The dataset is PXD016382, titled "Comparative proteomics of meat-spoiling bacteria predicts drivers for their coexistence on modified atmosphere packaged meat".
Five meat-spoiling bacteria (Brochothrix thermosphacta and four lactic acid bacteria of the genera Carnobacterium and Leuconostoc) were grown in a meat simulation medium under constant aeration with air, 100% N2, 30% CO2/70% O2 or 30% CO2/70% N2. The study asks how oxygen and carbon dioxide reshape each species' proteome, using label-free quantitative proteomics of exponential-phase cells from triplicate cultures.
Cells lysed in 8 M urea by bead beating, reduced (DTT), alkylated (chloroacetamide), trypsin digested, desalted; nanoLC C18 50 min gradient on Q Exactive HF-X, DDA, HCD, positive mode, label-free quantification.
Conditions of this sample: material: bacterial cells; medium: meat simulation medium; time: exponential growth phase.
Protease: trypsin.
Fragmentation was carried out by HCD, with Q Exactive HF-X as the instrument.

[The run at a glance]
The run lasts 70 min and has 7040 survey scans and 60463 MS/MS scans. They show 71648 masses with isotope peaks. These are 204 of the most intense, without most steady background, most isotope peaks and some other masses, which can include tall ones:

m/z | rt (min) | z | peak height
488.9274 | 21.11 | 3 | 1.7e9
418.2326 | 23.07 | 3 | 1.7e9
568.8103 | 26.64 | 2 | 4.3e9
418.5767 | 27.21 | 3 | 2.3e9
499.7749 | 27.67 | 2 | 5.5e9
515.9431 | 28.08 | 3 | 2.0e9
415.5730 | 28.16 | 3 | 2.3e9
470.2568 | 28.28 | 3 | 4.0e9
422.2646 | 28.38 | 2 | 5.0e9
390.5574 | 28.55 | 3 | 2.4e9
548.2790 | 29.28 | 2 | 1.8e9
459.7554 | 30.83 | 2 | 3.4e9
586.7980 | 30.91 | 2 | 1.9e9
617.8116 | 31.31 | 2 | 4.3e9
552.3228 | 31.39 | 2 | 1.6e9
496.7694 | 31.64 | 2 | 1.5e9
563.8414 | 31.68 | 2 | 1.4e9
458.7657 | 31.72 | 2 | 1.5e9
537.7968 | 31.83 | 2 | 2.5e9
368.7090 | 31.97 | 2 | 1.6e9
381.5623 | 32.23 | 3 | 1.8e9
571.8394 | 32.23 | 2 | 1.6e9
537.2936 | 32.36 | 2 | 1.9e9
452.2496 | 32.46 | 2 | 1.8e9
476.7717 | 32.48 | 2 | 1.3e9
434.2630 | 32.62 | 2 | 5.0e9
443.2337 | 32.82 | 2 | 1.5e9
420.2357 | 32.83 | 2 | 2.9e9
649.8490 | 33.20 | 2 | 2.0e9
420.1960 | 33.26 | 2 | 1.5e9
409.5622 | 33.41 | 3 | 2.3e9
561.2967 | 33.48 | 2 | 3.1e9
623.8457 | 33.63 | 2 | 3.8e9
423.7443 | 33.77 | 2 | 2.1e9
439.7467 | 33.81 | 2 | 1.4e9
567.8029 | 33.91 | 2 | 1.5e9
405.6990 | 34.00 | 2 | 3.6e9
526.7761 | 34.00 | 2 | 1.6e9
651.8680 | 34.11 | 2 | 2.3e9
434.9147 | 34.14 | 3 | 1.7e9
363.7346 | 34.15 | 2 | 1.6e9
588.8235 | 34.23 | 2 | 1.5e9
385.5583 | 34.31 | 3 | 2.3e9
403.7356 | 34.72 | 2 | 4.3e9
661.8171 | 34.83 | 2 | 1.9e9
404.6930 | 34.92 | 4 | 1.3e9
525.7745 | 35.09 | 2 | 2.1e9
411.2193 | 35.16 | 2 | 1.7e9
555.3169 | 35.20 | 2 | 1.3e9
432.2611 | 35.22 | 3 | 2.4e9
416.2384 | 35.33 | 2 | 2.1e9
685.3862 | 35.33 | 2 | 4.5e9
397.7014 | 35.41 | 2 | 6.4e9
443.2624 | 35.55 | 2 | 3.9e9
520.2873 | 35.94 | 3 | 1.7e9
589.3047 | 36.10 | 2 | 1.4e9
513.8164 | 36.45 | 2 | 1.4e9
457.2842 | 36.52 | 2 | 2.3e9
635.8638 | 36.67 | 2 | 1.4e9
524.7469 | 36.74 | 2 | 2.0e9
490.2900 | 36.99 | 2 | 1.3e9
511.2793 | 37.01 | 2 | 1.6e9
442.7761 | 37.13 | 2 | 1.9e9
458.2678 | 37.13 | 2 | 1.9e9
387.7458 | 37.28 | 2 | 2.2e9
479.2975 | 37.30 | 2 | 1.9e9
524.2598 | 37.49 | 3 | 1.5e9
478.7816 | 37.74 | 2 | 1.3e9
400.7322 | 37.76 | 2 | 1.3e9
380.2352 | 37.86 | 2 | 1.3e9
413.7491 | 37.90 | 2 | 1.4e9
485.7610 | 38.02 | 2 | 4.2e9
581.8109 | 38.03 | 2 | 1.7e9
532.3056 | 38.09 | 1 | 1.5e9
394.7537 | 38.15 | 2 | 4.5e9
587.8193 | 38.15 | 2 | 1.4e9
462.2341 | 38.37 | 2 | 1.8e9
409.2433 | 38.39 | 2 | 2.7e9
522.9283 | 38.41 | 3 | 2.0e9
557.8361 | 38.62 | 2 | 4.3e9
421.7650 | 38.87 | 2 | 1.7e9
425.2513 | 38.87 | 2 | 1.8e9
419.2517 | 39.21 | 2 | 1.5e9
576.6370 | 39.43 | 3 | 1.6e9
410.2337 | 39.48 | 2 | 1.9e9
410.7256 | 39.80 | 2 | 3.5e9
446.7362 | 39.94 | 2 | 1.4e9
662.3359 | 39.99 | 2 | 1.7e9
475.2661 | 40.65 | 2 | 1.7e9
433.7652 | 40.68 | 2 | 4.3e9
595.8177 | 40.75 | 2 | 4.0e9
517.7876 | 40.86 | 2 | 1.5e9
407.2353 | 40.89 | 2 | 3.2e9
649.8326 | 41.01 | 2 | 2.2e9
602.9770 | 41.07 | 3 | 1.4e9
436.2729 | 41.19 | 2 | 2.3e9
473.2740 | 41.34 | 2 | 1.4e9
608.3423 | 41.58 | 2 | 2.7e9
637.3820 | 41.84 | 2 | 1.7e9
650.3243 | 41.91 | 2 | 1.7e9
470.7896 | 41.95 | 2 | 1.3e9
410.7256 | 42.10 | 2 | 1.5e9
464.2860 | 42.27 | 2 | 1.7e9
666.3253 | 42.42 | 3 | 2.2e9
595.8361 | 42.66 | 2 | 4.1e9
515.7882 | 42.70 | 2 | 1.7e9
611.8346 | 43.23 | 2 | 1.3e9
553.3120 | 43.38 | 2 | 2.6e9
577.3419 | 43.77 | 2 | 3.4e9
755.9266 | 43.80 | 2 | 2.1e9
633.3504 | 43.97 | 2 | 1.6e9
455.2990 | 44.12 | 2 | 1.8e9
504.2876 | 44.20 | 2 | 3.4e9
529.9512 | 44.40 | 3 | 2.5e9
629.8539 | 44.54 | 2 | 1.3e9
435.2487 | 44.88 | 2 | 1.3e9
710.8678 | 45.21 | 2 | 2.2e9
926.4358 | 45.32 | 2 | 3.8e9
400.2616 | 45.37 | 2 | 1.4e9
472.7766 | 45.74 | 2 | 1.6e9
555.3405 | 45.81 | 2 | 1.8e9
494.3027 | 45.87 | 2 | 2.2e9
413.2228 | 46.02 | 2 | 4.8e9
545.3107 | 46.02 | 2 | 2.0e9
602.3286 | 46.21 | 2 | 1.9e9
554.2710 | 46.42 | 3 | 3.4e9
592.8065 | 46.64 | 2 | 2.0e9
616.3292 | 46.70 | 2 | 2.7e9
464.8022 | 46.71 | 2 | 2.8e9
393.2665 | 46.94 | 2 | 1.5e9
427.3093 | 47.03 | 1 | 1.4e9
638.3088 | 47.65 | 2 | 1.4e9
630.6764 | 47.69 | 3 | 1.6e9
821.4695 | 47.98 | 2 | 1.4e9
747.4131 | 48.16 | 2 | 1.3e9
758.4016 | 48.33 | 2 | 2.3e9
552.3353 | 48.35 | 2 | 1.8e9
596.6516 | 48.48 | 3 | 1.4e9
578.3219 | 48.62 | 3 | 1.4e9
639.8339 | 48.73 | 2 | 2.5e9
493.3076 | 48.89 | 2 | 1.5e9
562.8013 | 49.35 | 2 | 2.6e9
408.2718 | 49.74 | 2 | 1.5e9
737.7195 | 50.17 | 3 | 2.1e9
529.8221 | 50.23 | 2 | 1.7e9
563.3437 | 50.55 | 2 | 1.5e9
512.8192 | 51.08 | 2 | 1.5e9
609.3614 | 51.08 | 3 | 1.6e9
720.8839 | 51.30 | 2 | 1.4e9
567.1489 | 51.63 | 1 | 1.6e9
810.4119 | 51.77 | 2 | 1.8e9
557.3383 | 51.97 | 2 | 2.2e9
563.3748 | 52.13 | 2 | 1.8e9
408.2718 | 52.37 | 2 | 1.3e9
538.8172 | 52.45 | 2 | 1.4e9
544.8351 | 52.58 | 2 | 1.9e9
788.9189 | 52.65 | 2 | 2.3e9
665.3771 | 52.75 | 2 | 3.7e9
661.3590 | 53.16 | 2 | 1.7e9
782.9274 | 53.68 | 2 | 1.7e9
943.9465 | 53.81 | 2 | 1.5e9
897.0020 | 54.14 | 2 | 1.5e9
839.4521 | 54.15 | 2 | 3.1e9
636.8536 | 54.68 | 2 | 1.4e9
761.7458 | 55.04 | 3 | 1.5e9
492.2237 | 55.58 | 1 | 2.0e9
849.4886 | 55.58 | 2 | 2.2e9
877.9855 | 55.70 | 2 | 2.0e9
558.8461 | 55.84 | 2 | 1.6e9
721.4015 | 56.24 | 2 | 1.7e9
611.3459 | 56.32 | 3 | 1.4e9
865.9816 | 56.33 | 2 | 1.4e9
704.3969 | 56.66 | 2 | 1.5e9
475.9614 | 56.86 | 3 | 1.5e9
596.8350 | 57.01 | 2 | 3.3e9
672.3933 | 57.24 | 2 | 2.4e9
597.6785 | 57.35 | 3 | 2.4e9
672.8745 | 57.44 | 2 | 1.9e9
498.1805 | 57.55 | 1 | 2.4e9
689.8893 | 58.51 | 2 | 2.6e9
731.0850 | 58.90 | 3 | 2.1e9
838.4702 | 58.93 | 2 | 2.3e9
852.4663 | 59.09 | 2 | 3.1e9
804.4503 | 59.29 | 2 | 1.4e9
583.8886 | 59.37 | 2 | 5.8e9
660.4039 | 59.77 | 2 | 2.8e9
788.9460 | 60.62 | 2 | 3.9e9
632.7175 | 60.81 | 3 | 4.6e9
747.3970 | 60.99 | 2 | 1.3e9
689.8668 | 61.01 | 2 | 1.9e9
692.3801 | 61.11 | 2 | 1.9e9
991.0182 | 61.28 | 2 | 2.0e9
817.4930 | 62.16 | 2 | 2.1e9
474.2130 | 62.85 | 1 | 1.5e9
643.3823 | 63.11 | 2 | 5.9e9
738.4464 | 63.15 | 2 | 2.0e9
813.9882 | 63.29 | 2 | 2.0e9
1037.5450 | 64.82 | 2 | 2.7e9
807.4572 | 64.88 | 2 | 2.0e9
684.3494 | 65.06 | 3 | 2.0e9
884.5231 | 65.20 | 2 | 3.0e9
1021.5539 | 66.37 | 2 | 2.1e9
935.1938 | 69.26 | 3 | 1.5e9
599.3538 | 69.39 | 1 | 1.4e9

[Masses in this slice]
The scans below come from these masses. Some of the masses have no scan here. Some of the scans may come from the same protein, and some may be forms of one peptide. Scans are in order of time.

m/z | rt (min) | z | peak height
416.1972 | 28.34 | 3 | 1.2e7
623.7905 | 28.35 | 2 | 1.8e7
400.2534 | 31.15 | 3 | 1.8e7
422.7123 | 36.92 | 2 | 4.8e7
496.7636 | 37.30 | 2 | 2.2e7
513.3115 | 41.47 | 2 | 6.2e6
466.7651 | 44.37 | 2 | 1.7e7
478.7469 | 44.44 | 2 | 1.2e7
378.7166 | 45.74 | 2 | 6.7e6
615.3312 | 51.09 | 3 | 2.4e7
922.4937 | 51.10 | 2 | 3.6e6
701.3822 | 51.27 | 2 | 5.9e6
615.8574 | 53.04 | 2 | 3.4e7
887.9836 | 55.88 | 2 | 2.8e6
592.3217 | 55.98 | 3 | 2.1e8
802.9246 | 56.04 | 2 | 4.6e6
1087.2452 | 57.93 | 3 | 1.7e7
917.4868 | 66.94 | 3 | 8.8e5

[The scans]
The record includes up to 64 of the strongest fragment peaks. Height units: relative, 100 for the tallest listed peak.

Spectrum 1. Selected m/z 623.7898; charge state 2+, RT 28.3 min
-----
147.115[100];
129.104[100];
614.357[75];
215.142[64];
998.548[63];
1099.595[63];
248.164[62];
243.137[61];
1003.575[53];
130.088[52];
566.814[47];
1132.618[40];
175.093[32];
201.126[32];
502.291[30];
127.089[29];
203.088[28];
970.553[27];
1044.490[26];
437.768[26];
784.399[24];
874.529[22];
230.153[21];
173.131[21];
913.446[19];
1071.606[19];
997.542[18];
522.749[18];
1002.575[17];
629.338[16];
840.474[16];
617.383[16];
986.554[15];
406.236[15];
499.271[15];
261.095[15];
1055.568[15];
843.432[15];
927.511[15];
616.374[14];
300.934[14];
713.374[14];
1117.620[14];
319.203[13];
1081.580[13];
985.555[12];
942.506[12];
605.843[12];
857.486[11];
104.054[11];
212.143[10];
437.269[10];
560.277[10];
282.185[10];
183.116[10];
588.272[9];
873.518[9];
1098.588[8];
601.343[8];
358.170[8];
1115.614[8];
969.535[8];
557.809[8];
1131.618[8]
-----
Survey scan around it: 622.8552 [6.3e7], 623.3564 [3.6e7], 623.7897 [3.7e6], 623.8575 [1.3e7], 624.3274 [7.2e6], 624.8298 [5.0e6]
Fragment matches: 104.054 is imm(M); 129.104 is y1-H2O; 130.088 is y1-NH3; 147.115 is y1; 175.093 is a2; 203.088 is b2; 230.153 is y2-H2O; 248.164 is y2; 499.271 is y4; 522.749 is y9++; 588.272 is y10++; 713.374 is y6; 784.399 is y7; 913.446 is y8; 1044.490 is y9
Best hit: AMMEAVDHNTK
Confidence: confident, 99%
Source protein: Histidinol-phosphate aminotransferase (hisC, A0A1D2LKE4)
Probably co-isolated: IEETRPLSATK, charge 2, m/z 622.85; its peaks: 243.137 is b2; 319.203 is y3; 406.236 is y4; 616.374 is y6; 629.338 is b5; 997.542 is b9; 1002.575 is y9; 1098.588 is b10; 1131.618 is y10

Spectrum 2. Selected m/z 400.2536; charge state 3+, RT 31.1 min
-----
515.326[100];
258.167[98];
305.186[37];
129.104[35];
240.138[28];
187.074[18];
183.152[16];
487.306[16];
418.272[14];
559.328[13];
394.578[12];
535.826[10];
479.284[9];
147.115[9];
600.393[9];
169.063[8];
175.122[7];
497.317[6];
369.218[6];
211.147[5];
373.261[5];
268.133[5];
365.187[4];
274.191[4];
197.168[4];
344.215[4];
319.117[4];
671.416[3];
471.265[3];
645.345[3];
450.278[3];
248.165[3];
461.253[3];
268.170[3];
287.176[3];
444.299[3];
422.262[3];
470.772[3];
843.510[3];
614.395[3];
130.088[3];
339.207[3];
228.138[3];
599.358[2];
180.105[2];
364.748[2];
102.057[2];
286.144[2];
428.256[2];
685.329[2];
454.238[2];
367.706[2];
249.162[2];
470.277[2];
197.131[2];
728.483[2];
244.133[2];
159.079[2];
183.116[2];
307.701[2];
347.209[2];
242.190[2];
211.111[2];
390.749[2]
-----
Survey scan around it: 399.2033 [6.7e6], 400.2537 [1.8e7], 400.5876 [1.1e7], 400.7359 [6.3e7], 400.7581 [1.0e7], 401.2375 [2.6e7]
Fragment matches: 175.122 is y1; 242.190 is b2; 274.191 is y2; 339.207 is b3-NH3; 364.748 is y6++; 373.261 is y3; 394.578 is precursor-NH3+++; 422.262 is y7++; 454.238 is b4-NH3; 470.277 is y4-NH3; 470.772 is y8-NH3++; 471.265 is b4; 479.284 is y8++; 487.306 is y4; 535.826 is y9++; 599.358 is b5; 600.393 is y5; 728.483 is y6; 843.510 is y7
Best hit: KLNDKLNVVR
Confidence: confident, 99%
Source protein: Histidinol-phosphate aminotransferase (hisC, A0A1D2LKE4)
Probably co-isolated: EGVPIGTK, charge 2, m/z 400.74; its peaks: 147.115 is y1; 187.074 is b2; 248.165 is y2; 286.144 is b3; 305.186 is y3; 418.272 is y4; 515.326 is y5; 614.395 is y6; 671.416 is y7

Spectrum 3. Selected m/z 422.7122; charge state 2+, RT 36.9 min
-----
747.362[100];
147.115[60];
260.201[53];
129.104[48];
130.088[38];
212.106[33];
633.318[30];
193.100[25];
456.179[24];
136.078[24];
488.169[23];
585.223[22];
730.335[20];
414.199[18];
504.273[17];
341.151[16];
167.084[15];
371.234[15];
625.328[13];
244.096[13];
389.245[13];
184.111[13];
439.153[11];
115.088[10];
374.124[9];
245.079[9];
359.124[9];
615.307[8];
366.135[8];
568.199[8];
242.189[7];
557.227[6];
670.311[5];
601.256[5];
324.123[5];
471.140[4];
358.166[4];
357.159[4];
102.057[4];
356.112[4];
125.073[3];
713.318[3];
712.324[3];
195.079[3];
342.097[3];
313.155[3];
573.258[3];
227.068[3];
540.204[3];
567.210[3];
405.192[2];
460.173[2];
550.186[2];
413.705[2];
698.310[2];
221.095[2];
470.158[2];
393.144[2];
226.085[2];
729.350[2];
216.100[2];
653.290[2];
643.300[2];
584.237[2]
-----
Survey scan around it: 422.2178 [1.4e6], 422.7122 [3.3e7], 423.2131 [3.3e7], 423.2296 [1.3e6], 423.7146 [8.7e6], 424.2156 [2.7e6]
Fragment matches: 102.057 is imm(E); 129.104 is y1-H2O; 130.088 is y1-NH3; 147.115 is y1; 184.111 is a2; 195.079 is b2-NH3; 212.106 is b2; 216.100 is int NE-CO; 226.085 is int NE-H2O; 227.068 is int ED-H2O; 242.189 is y2-H2O; 244.096 is int NE; 245.079 is int ED; 260.201 is y2; 313.155 is a3; 324.123 is b3-NH3; 341.151 is b3; 356.112 is int EDE-H2O; 358.166 is int DEL; 359.124 is int NED; 371.234 is y3-H2O; 374.124 is int EDE; 389.245 is y3; 413.705 is precursor-H2O++; 414.199 is precursor-NH3++; 439.153 is b4-NH3; 456.179 is b4; 488.169 is int NEDE; 504.273 is y4; 557.227 is a5; 567.210 is b5-H2O; 568.199 is b5-NH3; 585.223 is b5; 615.307 is y5-H2O; 633.318 is y5; 670.311 is a6; 698.310 is b6; 729.350 is y6-H2O; 730.335 is y6-NH3; 747.362 is y6
Best hit: PNEDELK
Confidence: confident, 99%
Source protein: ATP synthase subunit alpha (atpA, A0A1D2K0N9)

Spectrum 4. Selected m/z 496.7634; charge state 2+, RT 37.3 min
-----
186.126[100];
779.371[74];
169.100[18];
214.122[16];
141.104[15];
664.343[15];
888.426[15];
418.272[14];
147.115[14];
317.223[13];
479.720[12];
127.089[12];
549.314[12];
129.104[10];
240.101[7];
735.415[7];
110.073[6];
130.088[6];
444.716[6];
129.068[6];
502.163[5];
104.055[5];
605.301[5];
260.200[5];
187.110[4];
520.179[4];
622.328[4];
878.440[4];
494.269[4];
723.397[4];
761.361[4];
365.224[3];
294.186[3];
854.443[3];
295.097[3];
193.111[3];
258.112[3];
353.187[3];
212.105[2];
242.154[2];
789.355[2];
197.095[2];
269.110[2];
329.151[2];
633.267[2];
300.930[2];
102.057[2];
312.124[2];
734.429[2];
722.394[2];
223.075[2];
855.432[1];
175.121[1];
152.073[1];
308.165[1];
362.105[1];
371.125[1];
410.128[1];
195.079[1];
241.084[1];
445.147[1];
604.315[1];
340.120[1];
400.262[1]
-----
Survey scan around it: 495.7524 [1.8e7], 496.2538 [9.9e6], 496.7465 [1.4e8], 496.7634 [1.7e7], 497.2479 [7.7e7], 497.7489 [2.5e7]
Fragment matches: 102.057 is a1; 129.104 is y1-H2O; 130.088 is y1-NH3; 147.115 is y1; 240.101 is b2-H2O; 241.084 is b2-NH3; 258.112 is b2; 294.186 is y2; 353.187 is b3-H2O; 365.224 is y3; 494.269 is y4; 604.315 is y5-H2O; 605.301 is y5-NH3; 622.328 is y5; 735.415 is y6
Best hit: EQLQEAFK
Confidence: probable, 90%
Source protein: Putative acetyltransferase (Polyamine degradation) (yyaT, A0A2X0SH31)
Probably co-isolated: NVDDMTGLK, charge 2, m/z 496.75; its peaks: 214.122 is b2; 260.200 is y2; 317.223 is y3; 329.151 is b3; 418.272 is y4; 549.314 is y5; 664.343 is y6; 779.371 is y7; 878.440 is y8

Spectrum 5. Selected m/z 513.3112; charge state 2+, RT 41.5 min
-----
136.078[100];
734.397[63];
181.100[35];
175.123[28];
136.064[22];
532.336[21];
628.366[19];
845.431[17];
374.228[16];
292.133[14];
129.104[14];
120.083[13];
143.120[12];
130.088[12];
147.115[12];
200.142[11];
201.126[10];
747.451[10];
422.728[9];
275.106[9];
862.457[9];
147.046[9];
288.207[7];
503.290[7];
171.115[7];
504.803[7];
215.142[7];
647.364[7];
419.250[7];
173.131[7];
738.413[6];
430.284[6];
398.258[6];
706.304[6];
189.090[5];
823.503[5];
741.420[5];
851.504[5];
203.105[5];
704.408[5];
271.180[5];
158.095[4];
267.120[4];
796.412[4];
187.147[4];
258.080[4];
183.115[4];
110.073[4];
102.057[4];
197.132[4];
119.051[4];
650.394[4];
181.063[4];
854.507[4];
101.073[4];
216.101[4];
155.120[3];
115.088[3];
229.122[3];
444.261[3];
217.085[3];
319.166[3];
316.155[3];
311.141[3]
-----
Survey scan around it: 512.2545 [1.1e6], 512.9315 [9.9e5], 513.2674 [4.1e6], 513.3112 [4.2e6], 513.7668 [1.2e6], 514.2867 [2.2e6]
Fragment matches: 101.073 is a2; 158.095 is y1-NH3; 175.123 is y1; 271.180 is y2-NH3; 288.207 is y2; 398.258 is b4; 504.803 is precursor-NH3++; 628.366 is y5; 738.413 is b7; 823.503 is a8; 851.504 is b8
Best hit: AGLRPGWLR
Confidence: probable, 90%
Source protein: Histidinol-phosphate aminotransferase (hisC, A0A1D2LKE4)
Probably co-isolated: YQSDLMIR, charge 2, m/z 513.27; its peaks: 292.133 is b2; 419.250 is y3; 532.336 is y4; 647.364 is y5; 734.397 is y6; 862.457 is y7

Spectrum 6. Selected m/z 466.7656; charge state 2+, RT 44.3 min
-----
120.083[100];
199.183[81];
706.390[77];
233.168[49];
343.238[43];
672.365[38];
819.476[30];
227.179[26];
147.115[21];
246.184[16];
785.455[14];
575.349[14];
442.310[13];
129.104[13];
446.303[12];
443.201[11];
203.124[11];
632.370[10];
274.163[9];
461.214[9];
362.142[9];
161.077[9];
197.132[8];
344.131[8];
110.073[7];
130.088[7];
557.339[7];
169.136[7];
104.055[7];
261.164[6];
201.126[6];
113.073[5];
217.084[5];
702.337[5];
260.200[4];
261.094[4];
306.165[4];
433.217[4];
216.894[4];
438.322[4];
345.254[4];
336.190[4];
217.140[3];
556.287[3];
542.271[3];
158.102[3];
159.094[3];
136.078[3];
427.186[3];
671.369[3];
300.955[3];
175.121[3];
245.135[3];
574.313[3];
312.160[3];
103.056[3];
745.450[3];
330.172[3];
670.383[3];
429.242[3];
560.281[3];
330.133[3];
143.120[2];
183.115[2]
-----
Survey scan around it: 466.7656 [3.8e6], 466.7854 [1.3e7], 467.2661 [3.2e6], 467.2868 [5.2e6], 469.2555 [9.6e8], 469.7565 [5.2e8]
Fragment matches: 120.083 is imm(F); 129.104 is y1-H2O; 130.088 is y1-NH3; 147.115 is y1; 169.136 is int VP-CO; 197.132 is int VP; 233.168 is a2; 246.184 is y2; 261.164 is b2; 312.160 is int DVP; 330.133 is int DDV; 343.238 is y3; 427.186 is int DDVP; 442.310 is y4; 557.339 is y5; 672.365 is y6; 785.455 is y7
Best hit: FLDDVPVK
Confidence: confident, 99%
Source protein: ATP synthase subunit alpha (atpA, A0A1D2K0N9)

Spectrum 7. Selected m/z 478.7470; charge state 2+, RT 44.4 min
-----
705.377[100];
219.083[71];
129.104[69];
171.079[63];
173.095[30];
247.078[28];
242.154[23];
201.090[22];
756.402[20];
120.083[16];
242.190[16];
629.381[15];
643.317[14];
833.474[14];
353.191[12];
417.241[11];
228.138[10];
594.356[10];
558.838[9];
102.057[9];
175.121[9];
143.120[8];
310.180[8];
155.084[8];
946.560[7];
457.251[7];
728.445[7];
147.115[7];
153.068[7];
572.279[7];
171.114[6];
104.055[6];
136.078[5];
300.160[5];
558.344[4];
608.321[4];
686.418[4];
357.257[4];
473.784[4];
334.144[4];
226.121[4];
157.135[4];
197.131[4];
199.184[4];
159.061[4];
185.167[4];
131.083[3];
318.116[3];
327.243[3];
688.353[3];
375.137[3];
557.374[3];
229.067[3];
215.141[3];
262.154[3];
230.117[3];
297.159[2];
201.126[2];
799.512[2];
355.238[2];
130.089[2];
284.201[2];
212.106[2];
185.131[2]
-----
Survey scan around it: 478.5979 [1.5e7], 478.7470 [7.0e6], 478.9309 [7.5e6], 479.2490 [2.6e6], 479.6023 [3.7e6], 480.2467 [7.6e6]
Fragment matches: 102.057 is imm(E); 120.083 is imm(F); 129.104 is y1-H2O; 130.089 is y1-NH3; 136.078 is imm(Y); 147.115 is y1; 173.095 is a2; 201.090 is b2; 310.180 is y2; 457.251 is y3; 572.279 is y4; 643.317 is y5; 756.402 is y6
Best hit: AELADFYK
Confidence: confident, 99%
Source protein: Histidinol-phosphate aminotransferase (hisC, A0A1D2LKE4)
Probably co-isolated: DMAGILKPQAAYR, charge 3, m/z 478.60; its peaks: 175.121 is y1; 247.078 is b2; 318.116 is b3; 375.137 is b4; 608.321 is y5; 705.377 is y6; 833.474 is y7; 946.560 is y8

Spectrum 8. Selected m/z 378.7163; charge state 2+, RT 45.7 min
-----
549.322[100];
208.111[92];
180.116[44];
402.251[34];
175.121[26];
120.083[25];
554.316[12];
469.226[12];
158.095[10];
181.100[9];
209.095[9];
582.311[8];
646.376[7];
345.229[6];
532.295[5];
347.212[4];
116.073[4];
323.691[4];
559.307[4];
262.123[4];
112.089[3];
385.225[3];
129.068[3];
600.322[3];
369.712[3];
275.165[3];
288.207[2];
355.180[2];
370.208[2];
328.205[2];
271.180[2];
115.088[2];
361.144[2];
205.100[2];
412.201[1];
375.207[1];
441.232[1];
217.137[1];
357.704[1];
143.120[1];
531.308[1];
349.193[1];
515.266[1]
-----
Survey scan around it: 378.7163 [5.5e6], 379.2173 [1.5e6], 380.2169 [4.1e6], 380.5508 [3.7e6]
Fragment matches: 129.068 is b2; 205.100 is y1; 262.123 is y2; 369.712 is precursor-H2O++; 515.266 is y4
Best hit: AGLRPGW
Confidence: possible, 50%
Source protein: Histidinol-phosphate aminotransferase (hisC, A0A1D2LKE4), if the peptide is right

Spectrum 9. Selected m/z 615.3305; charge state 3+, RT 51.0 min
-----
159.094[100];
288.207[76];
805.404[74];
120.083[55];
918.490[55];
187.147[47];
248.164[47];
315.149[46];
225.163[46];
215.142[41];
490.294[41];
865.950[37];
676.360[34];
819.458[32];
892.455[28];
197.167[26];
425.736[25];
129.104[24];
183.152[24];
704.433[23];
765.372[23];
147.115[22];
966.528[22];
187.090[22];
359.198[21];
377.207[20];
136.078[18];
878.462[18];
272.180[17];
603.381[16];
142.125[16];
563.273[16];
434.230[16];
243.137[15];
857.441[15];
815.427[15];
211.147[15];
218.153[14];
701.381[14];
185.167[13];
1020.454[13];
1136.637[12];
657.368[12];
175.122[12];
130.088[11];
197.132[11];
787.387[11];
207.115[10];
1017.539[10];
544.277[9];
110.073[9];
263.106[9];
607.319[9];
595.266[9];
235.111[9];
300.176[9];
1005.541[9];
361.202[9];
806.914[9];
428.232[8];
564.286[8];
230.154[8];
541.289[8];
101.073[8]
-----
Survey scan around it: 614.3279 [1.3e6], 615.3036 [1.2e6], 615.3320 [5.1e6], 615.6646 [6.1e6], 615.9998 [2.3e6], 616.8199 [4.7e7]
Fragment matches: 101.073 is imm(Q); 110.073 is imm(H); 120.083 is imm(F); 129.104 is y1-H2O; 130.088 is y1-NH3; 147.115 is y1; 187.147 is a2; 197.132 is b2-H2O; 215.142 is b2; 230.154 is y2-H2O; 248.164 is y2; 359.198 is y3-H2O; 377.207 is y3; 490.294 is y4; 603.381 is y5; 701.381 is y12++; 704.433 is y6; 765.372 is b7; 806.914 is y14-NH3++; 815.427 is y14++; 819.458 is y7; 857.441 is y15-NH3++; 865.950 is y15++; 878.462 is b8; 966.528 is y8; 1136.637 is y10
Best hit: ITNNHQGLFDTIIETK
Confidence: confident, 99%
Source protein: ATP synthase subunit alpha (atpA, A0A1D2K0N9)

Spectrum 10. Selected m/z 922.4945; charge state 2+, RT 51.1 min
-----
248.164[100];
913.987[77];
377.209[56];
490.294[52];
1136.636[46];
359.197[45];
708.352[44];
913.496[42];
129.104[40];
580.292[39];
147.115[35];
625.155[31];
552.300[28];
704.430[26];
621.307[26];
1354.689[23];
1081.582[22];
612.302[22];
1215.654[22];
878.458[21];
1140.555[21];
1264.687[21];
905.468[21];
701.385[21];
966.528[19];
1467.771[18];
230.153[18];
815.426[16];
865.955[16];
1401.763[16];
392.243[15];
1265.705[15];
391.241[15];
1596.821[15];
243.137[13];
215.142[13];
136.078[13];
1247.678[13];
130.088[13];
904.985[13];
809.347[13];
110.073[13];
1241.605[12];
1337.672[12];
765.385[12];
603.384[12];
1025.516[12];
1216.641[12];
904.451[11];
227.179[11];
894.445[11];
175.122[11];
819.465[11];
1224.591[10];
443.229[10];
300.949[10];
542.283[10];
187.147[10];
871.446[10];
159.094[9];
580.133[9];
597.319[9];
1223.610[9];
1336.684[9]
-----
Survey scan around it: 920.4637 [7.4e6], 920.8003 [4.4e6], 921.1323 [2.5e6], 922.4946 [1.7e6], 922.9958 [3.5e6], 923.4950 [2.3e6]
Same neutral mass as scan 9, at another charge and at about the same time. The peaks in common include that scan's y5, y6, y7, y8, y10, y12++, y14++ and y15++.
Fragment matches: 110.073 is imm(H); 129.104 is y1-H2O; 130.088 is y1-NH3; 147.115 is y1; 187.147 is a2; 215.142 is b2; 227.179 is int II; 230.153 is y2-H2O; 243.137 is int IE; 248.164 is y2; 359.197 is y3-H2O; 377.209 is y3; 443.229 is b4; 490.294 is y4; 552.300 is a5; 580.292 is b5; 603.384 is y5; 612.302 is b11-H2O++; 621.307 is b11++; 701.385 is y12++; 704.430 is y6; 708.352 is b6; 815.426 is y14++; 819.465 is y7; 865.955 is y15++; 878.458 is b8; 913.496 is precursor-H2O++; 913.987 is precursor-NH3++; 966.528 is y8; 1136.636 is y10; 1140.555 is b10; 1223.610 is b11-H2O; 1224.591 is b11-NH3; 1241.605 is b11; 1247.678 is y11-NH3; 1264.687 is y11; 1336.684 is b12-H2O; 1337.672 is b12-NH3; 1354.689 is b12; 1401.763 is y12; 1467.771 is b13; 1596.821 is b14
Best hit: ITNNHQGLFDTIIETK
Confidence: confident, 99%
Source protein: ATP synthase subunit alpha (atpA, A0A1D2K0N9)

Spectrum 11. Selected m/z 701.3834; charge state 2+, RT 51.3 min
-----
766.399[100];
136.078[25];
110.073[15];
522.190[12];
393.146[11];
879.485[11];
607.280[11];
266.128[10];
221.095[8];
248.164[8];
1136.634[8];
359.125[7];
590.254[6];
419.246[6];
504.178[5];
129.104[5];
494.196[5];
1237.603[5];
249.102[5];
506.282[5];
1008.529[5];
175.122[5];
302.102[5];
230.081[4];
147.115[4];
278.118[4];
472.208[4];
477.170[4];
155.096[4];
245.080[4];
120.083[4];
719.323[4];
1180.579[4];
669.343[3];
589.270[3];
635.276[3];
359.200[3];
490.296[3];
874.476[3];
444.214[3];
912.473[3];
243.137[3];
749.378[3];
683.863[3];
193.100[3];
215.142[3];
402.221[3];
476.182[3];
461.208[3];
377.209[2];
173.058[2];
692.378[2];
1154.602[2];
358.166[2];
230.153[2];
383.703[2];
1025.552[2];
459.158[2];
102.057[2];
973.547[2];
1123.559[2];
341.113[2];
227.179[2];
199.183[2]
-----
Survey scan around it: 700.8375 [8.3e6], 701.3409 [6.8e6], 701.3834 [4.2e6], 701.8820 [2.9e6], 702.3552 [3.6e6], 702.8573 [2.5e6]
Compared with scan 9, this peptide measures about 442.22 Da lighter. Shared peaks include scan 9's y1, y2, y3, y4 and y10.
Fragment matches: 102.057 is imm(E); 110.073 is imm(H); 120.083 is imm(F); 129.104 is y1-H2O; 147.115 is y1; 230.153 is y2-H2O; 248.164 is y2; 249.102 is b2-NH3; 266.128 is b2; 359.200 is y3-H2O; 377.209 is y3; 490.296 is y4; 692.378 is precursor-H2O++; 912.473 is b8; 1008.529 is b9-NH3; 1025.552 is b9; 1136.634 is y10; 1154.602 is b10
Best hit: HQGLFDTIIETK
Confidence: probable, 85%
Source protein: ATP synthase subunit alpha (atpA, A0A1D2K0N9)

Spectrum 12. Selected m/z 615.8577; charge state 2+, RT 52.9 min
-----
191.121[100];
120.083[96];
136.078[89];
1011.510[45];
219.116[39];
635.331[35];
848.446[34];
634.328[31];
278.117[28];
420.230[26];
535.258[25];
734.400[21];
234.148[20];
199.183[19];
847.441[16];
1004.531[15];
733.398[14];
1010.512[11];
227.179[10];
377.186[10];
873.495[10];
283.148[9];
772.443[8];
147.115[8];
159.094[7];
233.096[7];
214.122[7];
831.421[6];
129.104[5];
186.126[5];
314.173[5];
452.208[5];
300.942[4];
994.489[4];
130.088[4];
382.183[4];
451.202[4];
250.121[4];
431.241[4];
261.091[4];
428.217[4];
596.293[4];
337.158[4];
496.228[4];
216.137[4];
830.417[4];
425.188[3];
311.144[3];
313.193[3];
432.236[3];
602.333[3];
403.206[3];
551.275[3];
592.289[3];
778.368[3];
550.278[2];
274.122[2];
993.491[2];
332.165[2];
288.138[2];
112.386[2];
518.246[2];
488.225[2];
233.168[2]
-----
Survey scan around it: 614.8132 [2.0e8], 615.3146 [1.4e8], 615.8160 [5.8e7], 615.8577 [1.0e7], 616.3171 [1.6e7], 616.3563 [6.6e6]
Fragment matches: 199.183 is a2; 227.179 is b2; 602.333 is y5; 772.443 is y7; 873.495 is y8; 1004.531 is y9
Best hit: LIMTGLENIAR
Confidence: probable, 90%
Source protein: Putative acetyltransferase (Polyamine degradation) (yyaT, A0A2X0SH31)
Probably co-isolated: AFYNVVDWSK, charge 2, m/z 614.81; its peaks: 147.115 is y1; 219.116 is b2; 234.148 is y2; 382.183 is b3; 420.230 is y3; 496.228 is b4; 535.258 is y4; 634.328 is y5; 733.398 is y6; 847.441 is y7; 1010.512 is y8

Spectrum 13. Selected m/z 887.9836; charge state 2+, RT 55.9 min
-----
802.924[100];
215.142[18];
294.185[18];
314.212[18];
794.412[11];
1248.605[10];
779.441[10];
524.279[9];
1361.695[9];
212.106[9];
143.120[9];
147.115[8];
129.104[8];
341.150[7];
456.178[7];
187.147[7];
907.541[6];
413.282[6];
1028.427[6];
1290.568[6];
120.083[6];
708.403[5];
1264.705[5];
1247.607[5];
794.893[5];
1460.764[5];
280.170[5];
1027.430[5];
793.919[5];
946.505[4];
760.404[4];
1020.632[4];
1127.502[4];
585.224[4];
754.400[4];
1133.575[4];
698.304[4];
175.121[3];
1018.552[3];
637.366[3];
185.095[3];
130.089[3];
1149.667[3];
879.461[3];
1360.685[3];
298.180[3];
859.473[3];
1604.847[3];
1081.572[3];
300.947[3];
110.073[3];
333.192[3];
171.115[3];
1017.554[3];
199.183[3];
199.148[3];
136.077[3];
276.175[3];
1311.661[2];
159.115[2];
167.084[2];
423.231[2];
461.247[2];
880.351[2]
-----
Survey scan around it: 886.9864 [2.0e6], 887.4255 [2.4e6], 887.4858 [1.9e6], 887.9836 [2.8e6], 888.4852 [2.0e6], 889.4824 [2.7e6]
Fragment matches: 120.083 is imm(F); 129.104 is y1-H2O; 130.089 is y1-NH3; 143.120 is a2; 147.115 is y1; 171.115 is b2; 212.106 is int PN; 276.175 is y2-H2O; 294.185 is y2; 341.150 is int PNE; 423.231 is y3; 456.178 is int PNED; 524.279 is y4; 585.224 is int PNEDE; 637.366 is y5; 708.403 is y6; 754.400 is y13++; 779.441 is y7; 793.919 is y14-H2O++; 794.412 is y14-NH3++; 802.924 is y14++; 859.473 is y15++; 879.461 is precursor-NH3++; 907.541 is y8; 1020.632 is y9; 1149.667 is y10; 1264.705 is y11; 1604.847 is y14
Best hit: GLPNEDELKAAITEFK
Confidence: probable, 90%
Source protein: ATP synthase subunit alpha (atpA, A0A1D2K0N9)
Probably co-isolated: TLVVIDDASVNAEISAR, charge 2, m/z 886.99; its peaks: 175.121 is y1; 215.142 is b2; 314.212 is b3; 333.192 is y3; 413.282 is b4; 760.404 is y7; 946.505 is y9; 1017.554 is y10; 1247.607 is y12; 1360.685 is y13

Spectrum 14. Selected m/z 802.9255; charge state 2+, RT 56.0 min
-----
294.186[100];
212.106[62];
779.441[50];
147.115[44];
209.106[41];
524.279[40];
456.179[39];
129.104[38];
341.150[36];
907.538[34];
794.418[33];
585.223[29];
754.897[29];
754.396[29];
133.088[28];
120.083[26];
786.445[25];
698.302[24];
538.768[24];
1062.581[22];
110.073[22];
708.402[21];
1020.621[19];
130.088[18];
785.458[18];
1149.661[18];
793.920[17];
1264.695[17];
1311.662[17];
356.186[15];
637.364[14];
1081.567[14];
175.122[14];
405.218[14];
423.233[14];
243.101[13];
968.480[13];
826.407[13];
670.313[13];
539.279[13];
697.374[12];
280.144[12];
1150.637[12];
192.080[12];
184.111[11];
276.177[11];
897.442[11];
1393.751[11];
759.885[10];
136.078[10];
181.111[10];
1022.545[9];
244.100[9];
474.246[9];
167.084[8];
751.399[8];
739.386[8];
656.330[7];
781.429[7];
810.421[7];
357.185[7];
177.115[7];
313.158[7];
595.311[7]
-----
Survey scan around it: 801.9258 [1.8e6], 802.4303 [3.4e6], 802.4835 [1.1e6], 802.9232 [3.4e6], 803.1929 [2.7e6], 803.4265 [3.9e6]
Against scan 13, this peptide measures about 170.12 Da lighter. Recurring here: scan 13's y5, y6, y7, y8, y9, y10, y11 and y13++.
Fragment matches: 120.083 is imm(F); 129.104 is y1-H2O; 130.088 is y1-NH3; 147.115 is y1; 184.111 is a2; 212.106 is b2; 276.177 is y2-H2O; 294.186 is y2; 313.158 is a3; 341.150 is b3; 405.218 is y3-H2O; 423.233 is y3; 456.179 is b4; 524.279 is y4; 585.223 is b5; 637.364 is y5; 656.330 is b12++; 670.313 is a6; 697.374 is y12++; 698.302 is b6; 708.402 is y6; 754.396 is y13++; 754.897 is y13++ iso1; 779.441 is y7; 793.920 is precursor-H2O++; 794.418 is precursor-H2O++ iso1; 826.407 is b7; 897.442 is b8; 907.538 is y8; 968.480 is b9; 1020.621 is y9; 1081.567 is b10; 1149.661 is y10; 1264.695 is y11; 1311.662 is b12; 1393.751 is y12
Best hit: PNEDELKAAITEFK
Confidence: confident, 99%
Source protein: ATP synthase subunit alpha (atpA, A0A1D2K0N9)

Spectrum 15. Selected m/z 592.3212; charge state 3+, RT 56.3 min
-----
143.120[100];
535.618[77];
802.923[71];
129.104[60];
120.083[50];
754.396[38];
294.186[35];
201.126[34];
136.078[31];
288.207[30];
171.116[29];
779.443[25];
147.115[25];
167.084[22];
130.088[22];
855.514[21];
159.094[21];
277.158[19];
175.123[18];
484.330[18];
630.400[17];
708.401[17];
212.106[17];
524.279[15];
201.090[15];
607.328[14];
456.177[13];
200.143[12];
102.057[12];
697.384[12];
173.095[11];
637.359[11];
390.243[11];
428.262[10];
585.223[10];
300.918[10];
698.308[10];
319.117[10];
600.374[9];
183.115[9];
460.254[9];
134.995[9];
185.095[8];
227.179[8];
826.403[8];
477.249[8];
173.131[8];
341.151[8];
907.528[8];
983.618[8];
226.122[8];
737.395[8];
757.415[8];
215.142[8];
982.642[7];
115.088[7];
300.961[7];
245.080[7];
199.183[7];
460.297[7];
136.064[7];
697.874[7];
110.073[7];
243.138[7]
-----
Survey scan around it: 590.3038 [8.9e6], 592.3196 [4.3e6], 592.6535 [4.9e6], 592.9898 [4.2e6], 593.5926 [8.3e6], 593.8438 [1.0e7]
Same neutral mass as scan 13, in a different charge state and at about the same time. The peaks in common include that scan's y2, y4, y5, y6, y7, y8, y13++ and y14++.
Fragment matches: 102.057 is imm(E); 120.083 is imm(F); 129.104 is y1-H2O; 130.088 is y1-NH3; 143.120 is a2; 147.115 is y1; 171.116 is b2; 277.158 is y2-NH3; 294.186 is y2; 341.151 is int PNE; 456.177 is int PNED; 524.279 is y4; 535.618 is y14+++; 585.223 is int PNEDE; 637.359 is y5; 698.308 is int PNEDEL; 708.401 is y6; 754.396 is y13++; 779.443 is y7; 802.923 is y14++; 907.528 is y8
Best hit: GLPNEDELKAAITEFK
Confidence: confident, 99%
Source protein: ATP synthase subunit alpha (atpA, A0A1D2K0N9)

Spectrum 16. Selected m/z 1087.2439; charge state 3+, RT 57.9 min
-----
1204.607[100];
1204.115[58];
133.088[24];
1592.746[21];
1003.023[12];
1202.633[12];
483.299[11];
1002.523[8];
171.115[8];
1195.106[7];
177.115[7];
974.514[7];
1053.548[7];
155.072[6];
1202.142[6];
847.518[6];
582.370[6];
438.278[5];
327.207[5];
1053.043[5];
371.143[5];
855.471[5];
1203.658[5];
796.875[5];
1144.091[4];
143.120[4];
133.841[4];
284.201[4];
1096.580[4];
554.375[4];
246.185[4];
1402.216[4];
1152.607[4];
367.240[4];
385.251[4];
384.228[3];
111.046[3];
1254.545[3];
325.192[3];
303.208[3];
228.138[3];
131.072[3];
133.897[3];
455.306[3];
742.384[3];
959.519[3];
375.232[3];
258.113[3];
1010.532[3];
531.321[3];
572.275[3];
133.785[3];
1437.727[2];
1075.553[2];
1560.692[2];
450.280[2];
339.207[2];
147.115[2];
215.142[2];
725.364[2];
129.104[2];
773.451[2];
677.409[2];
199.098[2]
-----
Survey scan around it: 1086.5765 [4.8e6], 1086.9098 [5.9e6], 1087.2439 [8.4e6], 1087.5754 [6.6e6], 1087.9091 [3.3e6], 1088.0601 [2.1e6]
Fragment matches: 129.104 is y1-H2O; 143.120 is a2; 147.115 is y1; 171.115 is b2; 246.185 is y2; 284.201 is b3; 367.240 is b4-H2O; 375.232 is y3; 385.251 is b4; 438.278 is b5-H2O; 531.321 is y5; 725.364 is b8-NH3; 742.384 is b8; 773.451 is y7; 855.471 is b9; 959.519 is y9; 1002.523 is y18++; 1003.023 is y18++ iso1; 1053.043 is y19++; 1053.548 is y19++ iso1; 1096.580 is y10; 1144.091 is y21-NH3++
Best hit: AVLTAGDNIVQATPTFSQYALHADIEGVEVK selected as M+2
Confidence: possible, 45%
Lower-ranked matches: AVLTAGDNIVQ(+0.98)ATPTFSQYALHADIEGVEVK selected as M+1 (unlikely, 30%); AVLTAGDNIVQATPTFSQ(+0.98)YALHADIEGVEVK selected as M+1 (unlikely, 10%)
The extra dalton could be deamidation or an isotope peak.
Source protein: Histidinol-phosphate aminotransferase (hisC, A0A1D2LKE4)

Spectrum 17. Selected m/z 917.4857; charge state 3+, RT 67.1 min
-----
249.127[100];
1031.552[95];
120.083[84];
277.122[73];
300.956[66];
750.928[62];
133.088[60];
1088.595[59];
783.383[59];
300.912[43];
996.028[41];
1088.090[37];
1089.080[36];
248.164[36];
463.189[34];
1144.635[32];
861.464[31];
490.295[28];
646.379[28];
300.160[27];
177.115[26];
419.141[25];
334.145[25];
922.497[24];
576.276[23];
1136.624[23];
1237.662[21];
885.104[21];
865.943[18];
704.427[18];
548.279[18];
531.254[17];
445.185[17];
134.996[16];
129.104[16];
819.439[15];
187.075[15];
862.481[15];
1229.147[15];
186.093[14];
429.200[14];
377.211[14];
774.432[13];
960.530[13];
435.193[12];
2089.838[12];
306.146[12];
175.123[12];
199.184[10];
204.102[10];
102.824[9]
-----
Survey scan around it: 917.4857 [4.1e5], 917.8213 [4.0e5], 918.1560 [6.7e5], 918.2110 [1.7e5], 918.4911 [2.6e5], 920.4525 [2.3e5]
Compared with scan 10, this peptide measures about 906.46 Da heavier. Recurring here: scan 10's y2, y3, y4, y6, y10 and y15++.
Fragment matches: 120.083 is imm(F); 129.104 is y1-H2O; 187.075 is int EG; 248.164 is y2; 249.127 is a2; 277.122 is b2; 300.160 is int GEL; 306.146 is a3; 334.145 is b3; 377.211 is y3; 435.193 is a4; 445.185 is b4-H2O; 463.189 is b4; 490.295 is y4; 548.279 is a5; 576.276 is b5; 704.427 is y6; 865.943 is y15++; 922.497 is y16++; 996.028 is y17++; 1031.552 is y18++; 1088.090 is y19++; 1088.595 is y19++ iso1; 1136.624 is y10; 1144.635 is y20++; 1229.147 is y22-NH3++; 1237.662 is y22++
Best hit: FEGELIAFITNNHQGLFDTIIETK
Confidence: confident, 99%
Source protein: ATP synthase subunit alpha (atpA, A0A1D2K0N9)

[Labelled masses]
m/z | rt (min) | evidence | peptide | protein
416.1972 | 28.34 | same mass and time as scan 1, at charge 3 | AMMEAVDHNTK | hisC
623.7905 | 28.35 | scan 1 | AMMEAVDHNTK | hisC
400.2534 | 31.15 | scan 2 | KLNDKLNVVR | hisC
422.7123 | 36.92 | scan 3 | PNEDELK | atpA
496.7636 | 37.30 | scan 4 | EQLQEAFK | yyaT
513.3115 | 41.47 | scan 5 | AGLRPGWLR | hisC
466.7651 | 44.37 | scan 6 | FLDDVPVK | atpA
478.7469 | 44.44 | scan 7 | AELADFYK | hisC
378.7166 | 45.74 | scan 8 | AGLRPGW (only a guess) | hisC, if the peptide is right
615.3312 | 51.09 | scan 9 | ITNNHQGLFDTIIETK | atpA
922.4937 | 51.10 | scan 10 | ITNNHQGLFDTIIETK | atpA
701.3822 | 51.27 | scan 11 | HQGLFDTIIETK | atpA
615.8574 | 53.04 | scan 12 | LIMTGLENIAR | yyaT
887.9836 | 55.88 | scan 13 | GLPNEDELKAAITEFK | atpA
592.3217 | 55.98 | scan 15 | GLPNEDELKAAITEFK | atpA
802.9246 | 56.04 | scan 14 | PNEDELKAAITEFK | atpA
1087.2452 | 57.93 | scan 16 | AVLTAGDNIVQATPTFSQYALHADIEGVEVK selected as M+2 (uncertain) | hisC
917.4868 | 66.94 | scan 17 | FEGELIAFITNNHQGLFDTIIETK | atpA

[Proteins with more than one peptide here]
- Scans 1, 2, 5, 7 and 16: 5 peptides of Histidinol-phosphate aminotransferase (hisC, A0A1D2LKE4). These scans cover residues 71-78, 100-130, 144-154, 240-249 and 329-337 of its 359 residues. Scan 8 may belong here too.
- Scans 3, 6, 9, 10, 11, 13, 14, 15 and 17: 7 peptides of ATP synthase subunit alpha (atpA, A0A1D2K0N9). These scans cover residues 444-451 and 456-495 of its 503 residues.
- Scans 4 and 12: 2 peptides of Putative acetyltransferase (Polyamine degradation) (yyaT, A0A2X0SH31). These scans cover residues 10-17 and 88-98 of its 143 residues.